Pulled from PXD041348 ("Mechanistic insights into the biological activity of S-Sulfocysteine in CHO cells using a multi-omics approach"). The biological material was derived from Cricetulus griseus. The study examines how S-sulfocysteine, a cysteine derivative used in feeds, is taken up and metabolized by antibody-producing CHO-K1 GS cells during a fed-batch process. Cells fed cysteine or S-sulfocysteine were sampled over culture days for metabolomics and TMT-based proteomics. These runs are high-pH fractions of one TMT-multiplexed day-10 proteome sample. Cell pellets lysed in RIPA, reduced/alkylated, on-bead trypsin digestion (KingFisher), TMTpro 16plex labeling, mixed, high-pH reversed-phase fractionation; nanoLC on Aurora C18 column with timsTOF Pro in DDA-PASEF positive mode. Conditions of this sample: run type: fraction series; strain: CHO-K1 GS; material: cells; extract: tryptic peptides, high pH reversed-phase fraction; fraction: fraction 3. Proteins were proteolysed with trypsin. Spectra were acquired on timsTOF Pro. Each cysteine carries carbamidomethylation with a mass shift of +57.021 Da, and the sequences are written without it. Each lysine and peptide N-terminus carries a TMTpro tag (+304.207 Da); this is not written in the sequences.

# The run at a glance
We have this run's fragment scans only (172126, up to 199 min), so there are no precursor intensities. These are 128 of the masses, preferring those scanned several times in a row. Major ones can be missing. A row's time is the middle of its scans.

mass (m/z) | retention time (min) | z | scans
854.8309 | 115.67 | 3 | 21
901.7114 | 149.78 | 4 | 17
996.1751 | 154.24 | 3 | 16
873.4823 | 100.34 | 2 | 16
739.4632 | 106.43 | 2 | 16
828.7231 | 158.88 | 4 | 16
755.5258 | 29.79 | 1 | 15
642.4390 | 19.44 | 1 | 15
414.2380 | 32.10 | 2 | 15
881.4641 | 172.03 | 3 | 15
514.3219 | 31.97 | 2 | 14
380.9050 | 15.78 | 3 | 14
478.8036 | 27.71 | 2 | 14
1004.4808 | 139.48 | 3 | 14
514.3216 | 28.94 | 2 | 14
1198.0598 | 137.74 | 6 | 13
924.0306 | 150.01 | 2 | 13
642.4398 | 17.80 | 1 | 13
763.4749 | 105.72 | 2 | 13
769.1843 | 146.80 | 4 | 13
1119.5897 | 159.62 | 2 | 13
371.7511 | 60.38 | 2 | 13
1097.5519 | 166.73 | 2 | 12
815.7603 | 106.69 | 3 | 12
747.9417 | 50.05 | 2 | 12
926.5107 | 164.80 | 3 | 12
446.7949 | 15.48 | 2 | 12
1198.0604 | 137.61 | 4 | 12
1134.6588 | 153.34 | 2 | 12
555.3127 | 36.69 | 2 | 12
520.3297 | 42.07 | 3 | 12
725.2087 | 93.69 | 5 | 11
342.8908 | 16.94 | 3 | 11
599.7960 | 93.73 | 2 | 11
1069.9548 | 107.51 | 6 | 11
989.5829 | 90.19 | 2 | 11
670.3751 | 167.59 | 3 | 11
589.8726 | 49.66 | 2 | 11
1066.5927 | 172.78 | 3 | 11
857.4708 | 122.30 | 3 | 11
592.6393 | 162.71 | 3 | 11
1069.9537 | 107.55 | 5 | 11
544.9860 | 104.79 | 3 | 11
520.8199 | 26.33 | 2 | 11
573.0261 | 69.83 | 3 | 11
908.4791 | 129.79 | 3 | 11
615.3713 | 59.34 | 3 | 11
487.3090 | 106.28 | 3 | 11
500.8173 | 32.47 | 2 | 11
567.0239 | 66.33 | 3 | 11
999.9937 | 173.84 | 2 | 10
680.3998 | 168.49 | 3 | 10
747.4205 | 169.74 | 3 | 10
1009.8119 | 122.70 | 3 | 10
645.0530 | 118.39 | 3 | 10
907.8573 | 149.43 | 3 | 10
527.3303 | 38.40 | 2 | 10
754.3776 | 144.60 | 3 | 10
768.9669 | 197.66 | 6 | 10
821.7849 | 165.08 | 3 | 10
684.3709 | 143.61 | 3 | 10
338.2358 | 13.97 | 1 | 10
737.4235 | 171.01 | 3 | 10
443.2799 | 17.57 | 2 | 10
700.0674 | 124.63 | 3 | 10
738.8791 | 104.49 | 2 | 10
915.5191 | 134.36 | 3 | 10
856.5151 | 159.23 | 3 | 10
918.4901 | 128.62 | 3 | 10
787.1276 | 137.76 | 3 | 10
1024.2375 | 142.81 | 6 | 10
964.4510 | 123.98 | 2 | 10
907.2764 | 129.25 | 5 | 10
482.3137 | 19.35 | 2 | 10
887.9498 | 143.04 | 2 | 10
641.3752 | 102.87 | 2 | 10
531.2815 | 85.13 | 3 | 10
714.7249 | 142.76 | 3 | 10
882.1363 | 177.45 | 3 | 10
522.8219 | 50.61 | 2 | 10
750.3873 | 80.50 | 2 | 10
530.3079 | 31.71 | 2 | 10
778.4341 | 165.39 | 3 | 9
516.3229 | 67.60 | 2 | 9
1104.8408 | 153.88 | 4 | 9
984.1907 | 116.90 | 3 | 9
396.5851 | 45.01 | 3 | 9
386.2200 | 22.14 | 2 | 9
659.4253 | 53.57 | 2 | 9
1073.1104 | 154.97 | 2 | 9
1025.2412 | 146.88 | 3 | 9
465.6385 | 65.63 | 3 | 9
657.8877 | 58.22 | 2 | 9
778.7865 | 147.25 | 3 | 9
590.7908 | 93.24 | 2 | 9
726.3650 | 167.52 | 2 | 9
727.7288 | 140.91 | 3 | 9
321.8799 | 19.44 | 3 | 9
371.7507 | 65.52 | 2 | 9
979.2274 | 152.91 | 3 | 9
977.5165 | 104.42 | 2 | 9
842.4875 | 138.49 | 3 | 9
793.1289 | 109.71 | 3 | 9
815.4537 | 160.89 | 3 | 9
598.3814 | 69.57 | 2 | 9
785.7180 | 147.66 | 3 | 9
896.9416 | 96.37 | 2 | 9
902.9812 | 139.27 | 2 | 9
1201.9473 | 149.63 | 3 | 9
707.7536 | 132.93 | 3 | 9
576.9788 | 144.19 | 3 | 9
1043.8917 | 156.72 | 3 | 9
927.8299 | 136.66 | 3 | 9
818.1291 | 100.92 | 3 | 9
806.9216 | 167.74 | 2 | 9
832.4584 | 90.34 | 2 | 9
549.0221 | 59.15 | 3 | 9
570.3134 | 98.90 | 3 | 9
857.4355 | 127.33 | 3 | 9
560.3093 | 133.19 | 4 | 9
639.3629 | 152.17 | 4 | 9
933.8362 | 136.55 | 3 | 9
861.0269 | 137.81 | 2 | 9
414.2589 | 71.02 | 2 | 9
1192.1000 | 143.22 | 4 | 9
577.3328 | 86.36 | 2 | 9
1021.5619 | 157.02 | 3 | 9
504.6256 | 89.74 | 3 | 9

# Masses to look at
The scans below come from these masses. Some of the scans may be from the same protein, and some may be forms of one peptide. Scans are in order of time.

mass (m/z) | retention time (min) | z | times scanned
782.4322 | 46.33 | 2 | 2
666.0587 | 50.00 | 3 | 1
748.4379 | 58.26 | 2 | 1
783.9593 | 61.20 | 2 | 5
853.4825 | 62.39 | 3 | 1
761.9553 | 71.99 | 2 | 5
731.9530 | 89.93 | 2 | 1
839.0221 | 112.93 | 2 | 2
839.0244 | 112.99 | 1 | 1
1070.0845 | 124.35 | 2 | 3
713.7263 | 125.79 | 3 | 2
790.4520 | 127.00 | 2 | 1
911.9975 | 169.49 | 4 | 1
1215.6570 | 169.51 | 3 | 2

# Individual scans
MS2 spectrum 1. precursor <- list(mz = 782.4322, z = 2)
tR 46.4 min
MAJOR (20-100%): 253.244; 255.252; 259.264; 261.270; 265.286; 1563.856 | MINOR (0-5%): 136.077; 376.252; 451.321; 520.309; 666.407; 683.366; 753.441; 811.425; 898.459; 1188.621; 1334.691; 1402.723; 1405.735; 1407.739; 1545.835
Proposed sequence: ASGYQSSQK (strong)
From: Heparin binding growth factor (Hdgf, A0A8C2LZG3)
Ion assignments: 136.077 imm(Y), 376.252 b1, 451.321 y1, 520.309 b3, 666.407 y3, 683.366 b4, 753.441 y4, 811.425 b5, 898.459 b6, 1188.621 y8, 1563.856 parent

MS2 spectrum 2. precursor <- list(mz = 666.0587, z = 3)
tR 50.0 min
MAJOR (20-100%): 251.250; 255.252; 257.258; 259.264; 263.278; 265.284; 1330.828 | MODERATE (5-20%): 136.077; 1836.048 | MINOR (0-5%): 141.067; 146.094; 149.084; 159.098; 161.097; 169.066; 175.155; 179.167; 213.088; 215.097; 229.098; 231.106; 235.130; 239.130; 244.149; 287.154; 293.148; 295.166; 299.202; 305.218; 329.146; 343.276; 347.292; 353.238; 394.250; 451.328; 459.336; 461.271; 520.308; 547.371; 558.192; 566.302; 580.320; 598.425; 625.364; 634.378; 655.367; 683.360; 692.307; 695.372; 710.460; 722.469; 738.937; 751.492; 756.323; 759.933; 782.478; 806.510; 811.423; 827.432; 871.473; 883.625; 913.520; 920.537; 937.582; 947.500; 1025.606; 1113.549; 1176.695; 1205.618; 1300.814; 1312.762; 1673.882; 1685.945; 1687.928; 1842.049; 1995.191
Compared with scan 1, this peptide measures about 432.30 Da heavier. Shared peaks include scan 1's b3, b4, b5 and y1.
Proposed sequence: ASGYQSSQKK (strong)
From: Heparin binding growth factor (Hdgf, A0A8C2LZG3)
Ion assignments: 136.077 imm(Y), 451.328 y1, 520.308 b3, 683.360 b4, 738.937 y7^2+, 811.423 b5, 883.625 y2, 1113.549 b8

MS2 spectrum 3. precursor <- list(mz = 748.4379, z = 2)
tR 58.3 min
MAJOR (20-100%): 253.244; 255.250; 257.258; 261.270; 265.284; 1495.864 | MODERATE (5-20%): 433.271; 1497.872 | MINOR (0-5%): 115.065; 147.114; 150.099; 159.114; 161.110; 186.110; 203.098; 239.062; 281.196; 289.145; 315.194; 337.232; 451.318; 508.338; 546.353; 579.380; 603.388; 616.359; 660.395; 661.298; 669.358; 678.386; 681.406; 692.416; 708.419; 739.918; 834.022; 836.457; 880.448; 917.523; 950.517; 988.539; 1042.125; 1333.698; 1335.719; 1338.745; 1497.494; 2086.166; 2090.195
Proposed sequence: QIGGQEAGK (strong)
From: Heat shock protein beta-1 (Hspb1, A0A8C2QII0)
Ion assignments: 433.271 b1, 451.318 y1, 508.338 y2, 546.353 b2, 579.380 y3, 660.395 b4, 708.419 y4, 739.918 parent-17^2+, 950.517 y7, 988.539 b7, 1495.864 parent

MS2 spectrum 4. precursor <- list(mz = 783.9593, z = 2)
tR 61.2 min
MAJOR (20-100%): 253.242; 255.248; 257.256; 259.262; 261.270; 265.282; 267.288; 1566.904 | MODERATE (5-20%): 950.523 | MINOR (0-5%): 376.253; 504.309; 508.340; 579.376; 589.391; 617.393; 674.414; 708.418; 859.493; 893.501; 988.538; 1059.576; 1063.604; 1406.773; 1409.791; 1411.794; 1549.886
Compared with scan 3, this peptide measures about 71.04 Da heavier. The peaks in common include that scan's y2, y3, y4 and y7. Shifted by that mass: that scan's b1 to 504.309 (b2 here), b2 to 617.393 (b3 here), b7 to 1059.576 (b8 here).
Proposed sequence: AQIGGQEAGK (strong)
From: Heat shock protein beta-1 (Hspb1, A0A8C2QII0)
Ion assignments: 376.253 b1, 504.309 b2, 508.340 y2, 579.376 y3, 589.391 a3, 617.393 b3, 674.414 b4, 708.418 y4, 859.493 b6, 893.501 y6, 950.523 y7, 988.538 b7, 1059.576 b8, 1063.604 y8, 1566.904 parent

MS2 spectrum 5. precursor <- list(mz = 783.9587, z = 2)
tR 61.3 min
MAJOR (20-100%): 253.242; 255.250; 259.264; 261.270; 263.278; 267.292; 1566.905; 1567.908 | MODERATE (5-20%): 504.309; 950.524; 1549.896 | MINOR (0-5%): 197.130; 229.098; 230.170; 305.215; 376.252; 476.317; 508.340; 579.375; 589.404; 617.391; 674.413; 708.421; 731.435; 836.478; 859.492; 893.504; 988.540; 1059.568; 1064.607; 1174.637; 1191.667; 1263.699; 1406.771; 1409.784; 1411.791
The same precursor as scan 4 and at about the same time. Recurring here: that scan's b6, b7, b8, y2, y3, y4, y6 and y7.
Proposed sequence: AQIGGQEAGK (strong)
From: Heat shock protein beta-1 (Hspb1, A0A8C2QII0)
Ion assignments: 305.215 intact tag, 376.252 b1, 476.317 a2, 504.309 b2, 508.340 y2, 579.375 y3, 589.404 a3, 617.391 b3, 674.413 b4, 708.421 y4, 731.435 b5, 836.478 y5, 859.492 b6, 893.504 y6, 950.524 y7, 988.540 b7, 1059.568 b8, 1174.637 y9-17, 1191.667 y9, 1566.905 parent, 1567.908 parent isotope

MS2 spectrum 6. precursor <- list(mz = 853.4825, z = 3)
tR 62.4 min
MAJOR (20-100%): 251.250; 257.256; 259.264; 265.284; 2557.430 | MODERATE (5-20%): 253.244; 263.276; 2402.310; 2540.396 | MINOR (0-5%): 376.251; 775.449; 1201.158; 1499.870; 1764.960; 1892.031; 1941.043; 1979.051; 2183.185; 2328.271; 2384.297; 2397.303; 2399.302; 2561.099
Compared with scan 5, the neutral mass is about 991.52 Da heavier. Recurring here: scan 5's b1. Shifted by that mass: scan 5's y2 to 1499.870 (y9 here), y9 to 2183.185 (y16 here).
Proposed sequence: AQIGGQEAGKSEQSGAK (weak)
From: Heat shock protein beta-1 (Hspb1, A0A8C2QII0), if the peptide is right
Ion assignments: 376.251 b1, 1499.870 y9, 1764.960 b12, 2183.185 y16

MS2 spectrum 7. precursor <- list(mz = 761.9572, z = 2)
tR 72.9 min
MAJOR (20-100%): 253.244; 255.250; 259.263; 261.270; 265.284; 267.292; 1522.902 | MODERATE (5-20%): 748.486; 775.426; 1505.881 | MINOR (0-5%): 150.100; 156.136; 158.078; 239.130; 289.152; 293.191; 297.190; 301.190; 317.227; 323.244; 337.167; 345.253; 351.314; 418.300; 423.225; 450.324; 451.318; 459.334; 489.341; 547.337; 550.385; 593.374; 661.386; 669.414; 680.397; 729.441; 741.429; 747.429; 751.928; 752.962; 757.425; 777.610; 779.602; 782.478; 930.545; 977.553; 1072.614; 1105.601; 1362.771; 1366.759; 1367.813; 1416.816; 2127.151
Proposed sequence: IENNPTVK (moderate)
From: Heparin binding growth factor (Hdgf, A0A8C2LZG3), if the peptide is right
Ion assignments: 418.300 b1, 451.318 y1, 547.337 b2, 550.385 y2, 661.386 b3, 747.429 a4, 748.486 y4, 752.962 parent-18^2+, 757.425 b4-18, 775.426 b4, 1072.614 b7, 1105.601 y7, 1522.902 parent

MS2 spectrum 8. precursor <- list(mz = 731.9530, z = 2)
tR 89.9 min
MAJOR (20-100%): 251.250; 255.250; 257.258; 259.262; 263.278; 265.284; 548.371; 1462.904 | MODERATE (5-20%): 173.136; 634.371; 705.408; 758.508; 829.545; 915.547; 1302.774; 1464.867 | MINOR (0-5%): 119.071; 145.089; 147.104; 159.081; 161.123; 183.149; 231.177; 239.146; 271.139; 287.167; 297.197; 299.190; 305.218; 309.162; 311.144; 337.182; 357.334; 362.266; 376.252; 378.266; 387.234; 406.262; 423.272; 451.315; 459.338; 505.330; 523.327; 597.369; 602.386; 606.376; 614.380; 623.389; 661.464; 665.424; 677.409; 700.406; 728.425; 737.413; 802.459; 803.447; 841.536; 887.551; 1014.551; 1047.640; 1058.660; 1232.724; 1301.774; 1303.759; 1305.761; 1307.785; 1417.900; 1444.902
Proposed sequence: TVEAPLPK (strong)
From: Heat shock protein beta-1 (Hspb1, A0A8C2QII0)
Ion assignments: 378.266 a1, 406.262 b1, 451.315 y1, 505.330 b2, 548.371 y2, 606.376 a3, 634.371 b3, 677.409 a4, 705.408 b4, 758.508 y4, 802.459 b5, 829.545 y5, 887.551 a6, 915.547 b6, 1462.904 parent

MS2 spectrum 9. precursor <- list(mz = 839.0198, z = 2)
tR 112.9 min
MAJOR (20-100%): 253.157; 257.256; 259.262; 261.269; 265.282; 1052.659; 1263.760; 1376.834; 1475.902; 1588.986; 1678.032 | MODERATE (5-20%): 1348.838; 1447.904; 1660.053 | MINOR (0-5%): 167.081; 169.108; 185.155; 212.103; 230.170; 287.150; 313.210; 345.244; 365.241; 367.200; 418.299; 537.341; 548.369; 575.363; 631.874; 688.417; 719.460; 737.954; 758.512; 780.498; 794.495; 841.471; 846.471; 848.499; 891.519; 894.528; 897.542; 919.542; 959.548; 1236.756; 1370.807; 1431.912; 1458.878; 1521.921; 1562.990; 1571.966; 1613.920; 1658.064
Proposed sequence: not identified

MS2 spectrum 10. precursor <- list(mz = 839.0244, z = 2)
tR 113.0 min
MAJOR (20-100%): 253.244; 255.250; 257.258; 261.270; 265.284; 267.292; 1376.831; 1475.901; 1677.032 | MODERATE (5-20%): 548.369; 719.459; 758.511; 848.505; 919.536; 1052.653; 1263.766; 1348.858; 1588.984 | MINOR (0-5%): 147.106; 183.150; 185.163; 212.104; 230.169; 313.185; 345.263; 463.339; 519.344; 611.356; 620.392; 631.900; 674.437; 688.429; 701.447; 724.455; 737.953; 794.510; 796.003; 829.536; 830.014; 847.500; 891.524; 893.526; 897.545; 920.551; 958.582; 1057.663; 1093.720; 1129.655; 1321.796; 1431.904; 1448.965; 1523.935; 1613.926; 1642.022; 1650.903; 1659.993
Relative to scan 8, this peptide measures about 214.14 Da heavier. Shared peaks include that scan's y2, y4 and y5. Shifted by that mass: scan 8's b1 to 620.392 (b3 here), b2 to 719.459 (b4 here), b3 to 848.505 (b5 here), b4 to 919.536 (b6 here).
Proposed sequence: TLTVEAPLPK (strong)
From: Heat shock protein beta-1 (Hspb1, A0A8C2QII0)
Ion assignments: 519.344 b2, 548.369 y2, 620.392 b3, 701.447 b4-18, 719.459 b4, 758.511 y4, 829.536 y5, 830.014 parent-18^2+, 848.505 b5, 919.536 b6, 958.582 y6, 1057.663 y7, 1677.032 parent

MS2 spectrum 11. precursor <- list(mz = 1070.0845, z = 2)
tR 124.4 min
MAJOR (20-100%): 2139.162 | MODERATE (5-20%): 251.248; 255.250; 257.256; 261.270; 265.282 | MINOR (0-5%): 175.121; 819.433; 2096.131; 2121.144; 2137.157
Proposed sequence: TATQSAEITIPVTFEAR (weak)
From: Heat shock protein beta-1 (Hspb1, A0A8C2QII0), if the peptide is right
Ion assignments: 175.121 y1, 819.433 y7, 2139.162 parent

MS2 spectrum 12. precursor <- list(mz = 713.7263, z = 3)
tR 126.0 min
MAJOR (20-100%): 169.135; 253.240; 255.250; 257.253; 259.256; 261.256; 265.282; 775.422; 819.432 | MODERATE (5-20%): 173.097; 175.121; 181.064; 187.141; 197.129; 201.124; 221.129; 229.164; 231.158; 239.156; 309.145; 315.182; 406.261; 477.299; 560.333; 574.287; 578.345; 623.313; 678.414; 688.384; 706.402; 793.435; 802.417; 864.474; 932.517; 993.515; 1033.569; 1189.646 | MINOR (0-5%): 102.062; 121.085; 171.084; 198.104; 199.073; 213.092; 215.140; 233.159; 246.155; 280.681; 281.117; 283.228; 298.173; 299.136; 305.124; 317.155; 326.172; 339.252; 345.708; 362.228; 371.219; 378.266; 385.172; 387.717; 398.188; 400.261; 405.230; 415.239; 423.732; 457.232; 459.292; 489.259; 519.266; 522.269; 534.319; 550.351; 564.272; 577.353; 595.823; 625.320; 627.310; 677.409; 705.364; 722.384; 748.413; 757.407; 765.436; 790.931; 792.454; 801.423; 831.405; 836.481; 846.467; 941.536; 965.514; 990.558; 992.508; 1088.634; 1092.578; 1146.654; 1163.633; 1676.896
Proposed sequence: TATQSAEITIPVTFEAR (very strong)
From: Heat shock protein beta-1 (Hspb1, A0A8C2QII0)
Ion assignments: 169.135 internal-PV-28, 175.121 y1, 197.129 internal-PV, 201.124 internal-VT, 215.140 internal-IT, 246.155 y2, 298.173 internal-PVT, 378.266 a1, 406.261 b1, 459.292 b2-18, 477.299 b2, 522.269 y4, 550.351 a3, 560.333 b3-18, 574.287 internal-PVTFE, 578.345 b3, 623.313 y5, 688.384 b4-18, 705.364 y6-17, 706.402 b4, 722.384 y6, 765.436 a5, 775.422 b5-18, 793.435 b5, 801.423 y7-18, 802.417 y7-17, 819.432 y7, 836.481 a6, 846.467 b6-18, 864.474 b6, 932.517 y8, 965.514 a7, 993.515 b7, 1033.569 y9, 1146.654 y10, 1189.646 b9-18

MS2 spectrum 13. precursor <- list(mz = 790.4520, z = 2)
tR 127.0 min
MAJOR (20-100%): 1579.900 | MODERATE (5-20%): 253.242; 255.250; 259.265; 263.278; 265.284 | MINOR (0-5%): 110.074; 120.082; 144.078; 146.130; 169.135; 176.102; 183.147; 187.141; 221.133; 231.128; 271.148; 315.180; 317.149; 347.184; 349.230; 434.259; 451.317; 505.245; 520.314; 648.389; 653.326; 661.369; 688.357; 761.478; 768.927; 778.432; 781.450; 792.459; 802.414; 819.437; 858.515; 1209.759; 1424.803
Proposed sequence: EITIPVTFEAR (moderate)
From: Heat shock protein beta-1 (Hspb1, A0A8C2QII0), if the peptide is right
Ion assignments: 120.082 imm(F), 434.259 b1, 505.245 y4-17, 648.389 b3, 761.478 b4, 781.450 parent-18^2+, 802.414 y7-17, 819.437 y7, 858.515 b5, 1579.900 parent

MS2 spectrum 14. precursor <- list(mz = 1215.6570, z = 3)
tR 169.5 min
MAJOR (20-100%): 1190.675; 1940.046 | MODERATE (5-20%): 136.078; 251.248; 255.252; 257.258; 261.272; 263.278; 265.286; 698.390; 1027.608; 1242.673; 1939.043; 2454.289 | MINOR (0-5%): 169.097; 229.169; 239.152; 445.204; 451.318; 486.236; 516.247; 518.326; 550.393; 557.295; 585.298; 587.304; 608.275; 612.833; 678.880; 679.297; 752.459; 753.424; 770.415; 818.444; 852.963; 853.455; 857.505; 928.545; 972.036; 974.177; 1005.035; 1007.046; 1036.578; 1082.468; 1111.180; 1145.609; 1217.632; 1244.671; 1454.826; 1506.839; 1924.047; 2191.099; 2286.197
Proposed sequence: NVPEIAVYPAFEAPPQYVLPTYEMAVK (strong)
From: Lysosomal-associated transmembrane protein 4A (Laptm4a, A0A8C2MRZ3)
Ion assignments: 136.078 imm(Y), 169.097 internal-PA, 451.318 y1, 486.236 internal-PPQY, 516.247 internal-PAFEA, 518.326 b2, 550.393 y2, 612.833 y8-18^2+, 698.390 internal-PPQYVL, 752.459 y4, 857.505 b5, 928.545 b6, 1027.608 b7, 1145.609 y7, 1190.675 b8, 1242.673 y8, 1454.826 y10, 1940.046 y14, 2191.099 b17

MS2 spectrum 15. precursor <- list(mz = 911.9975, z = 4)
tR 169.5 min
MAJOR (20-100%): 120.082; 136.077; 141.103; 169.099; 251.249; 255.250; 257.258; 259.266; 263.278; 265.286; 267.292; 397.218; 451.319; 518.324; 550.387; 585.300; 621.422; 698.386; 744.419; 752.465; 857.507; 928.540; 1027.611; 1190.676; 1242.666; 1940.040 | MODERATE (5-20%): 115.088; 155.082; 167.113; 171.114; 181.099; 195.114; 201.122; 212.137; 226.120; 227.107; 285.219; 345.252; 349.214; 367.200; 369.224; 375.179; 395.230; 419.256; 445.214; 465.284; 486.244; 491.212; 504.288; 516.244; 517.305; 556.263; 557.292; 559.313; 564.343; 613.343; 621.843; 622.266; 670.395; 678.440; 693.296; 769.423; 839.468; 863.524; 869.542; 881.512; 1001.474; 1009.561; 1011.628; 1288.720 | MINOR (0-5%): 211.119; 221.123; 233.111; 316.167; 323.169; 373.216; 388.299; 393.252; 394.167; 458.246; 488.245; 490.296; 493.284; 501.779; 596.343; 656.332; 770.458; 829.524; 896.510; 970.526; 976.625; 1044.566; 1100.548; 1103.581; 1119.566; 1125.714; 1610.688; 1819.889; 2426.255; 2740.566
Same neutral mass as scan 14, at another charge and at about the same time. The peaks in common include that scan's b6, b7, b8, y1, y2, y4, y8 and y14.
Proposed sequence: NVPEIAVYPAFEAPPQYVLPTYEMAVK (very strong)
From: Lysosomal-associated transmembrane protein 4A (Laptm4a, A0A8C2MRZ3)
Ion assignments: 120.082 imm(F), 136.077 imm(Y), 316.167 internal-PAF, 323.169 internal-PPQ, 419.256 b1, 451.319 y1, 491.212 internal-PTYE, 516.244 internal-PAFEA, 518.324 b2, 550.387 y2, 585.300 internal-PPQYV, 621.422 y3, 621.843 y8^2+, 698.386 internal-PPQYVL, 744.419 b4, 752.465 y4, 857.507 b5, 881.512 y5, 928.540 b6, 970.526 y14^2+, 1027.611 b7, 1044.566 y6, 1190.676 b8, 1242.666 y8, 1940.040 y14

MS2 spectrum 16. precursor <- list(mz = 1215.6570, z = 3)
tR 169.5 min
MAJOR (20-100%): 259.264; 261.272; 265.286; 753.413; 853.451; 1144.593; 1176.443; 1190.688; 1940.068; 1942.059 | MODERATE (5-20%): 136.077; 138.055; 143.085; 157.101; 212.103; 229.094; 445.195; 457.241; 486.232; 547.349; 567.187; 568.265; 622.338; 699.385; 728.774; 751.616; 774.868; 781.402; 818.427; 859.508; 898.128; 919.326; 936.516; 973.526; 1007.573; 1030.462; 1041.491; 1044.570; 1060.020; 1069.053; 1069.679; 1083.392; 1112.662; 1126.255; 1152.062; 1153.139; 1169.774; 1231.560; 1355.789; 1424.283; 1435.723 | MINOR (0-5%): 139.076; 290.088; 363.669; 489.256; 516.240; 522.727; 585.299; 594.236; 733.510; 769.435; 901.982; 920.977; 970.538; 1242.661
The same precursor as scan 14 and at about the same time. The peaks in common include scan 14's b8, y8 and y14.
Proposed sequence: NVPEIAVYPAFEAPPQYVLPTYEMAVK (weak)
From: Lysosomal-associated transmembrane protein 4A (Laptm4a, A0A8C2MRZ3), if the peptide is right
Ion assignments: 136.077 imm(Y), 970.538 y14^2+, 1044.570 y6, 1190.688 b8, 1242.661 y8, 1355.789 y9, 1940.068 y14

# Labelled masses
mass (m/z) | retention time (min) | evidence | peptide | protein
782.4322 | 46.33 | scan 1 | ASGYQSSQK | Hdgf
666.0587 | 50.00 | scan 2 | ASGYQSSQKK | Hdgf
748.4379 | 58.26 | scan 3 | QIGGQEAGK | Hspb1
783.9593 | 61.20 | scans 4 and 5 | AQIGGQEAGK | Hspb1
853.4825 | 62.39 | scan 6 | AQIGGQEAGKSEQSGAK (uncertain) | Hspb1, if the peptide is right
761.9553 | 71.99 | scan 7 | IENNPTVK (uncertain) | Hdgf, if the peptide is right
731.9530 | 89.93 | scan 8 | TVEAPLPK | Hspb1
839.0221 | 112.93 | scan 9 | unknown | -
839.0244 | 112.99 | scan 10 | TLTVEAPLPK | Hspb1
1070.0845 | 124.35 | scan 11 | TATQSAEITIPVTFEAR (uncertain) | Hspb1, if the peptide is right
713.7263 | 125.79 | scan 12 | TATQSAEITIPVTFEAR | Hspb1
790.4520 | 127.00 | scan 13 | EITIPVTFEAR (uncertain) | Hspb1, if the peptide is right
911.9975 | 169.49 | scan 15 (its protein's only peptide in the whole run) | NVPEIAVYPAFEAPPQYVLPTYEMAVK | Laptm4a (rests on one peptide)
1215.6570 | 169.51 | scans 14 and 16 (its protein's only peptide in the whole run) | NVPEIAVYPAFEAPPQYVLPTYEMAVK | Laptm4a (rests on one peptide)

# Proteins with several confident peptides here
- Scans 1 and 2: 2 peptides of Heparin binding growth factor (Hdgf, A0A8C2LZG3). These scans cover residues 97-106 of its 237 residues. Scan 7 may belong here too.
- Scans 3, 4, 5, 8, 10 and 12: 5 peptides of Heat shock protein beta-1 (Hspb1, A0A8C2QII0). These scans cover residues 170-206 of its 213 residues. Scans 6, 11 and 13 may belong here too.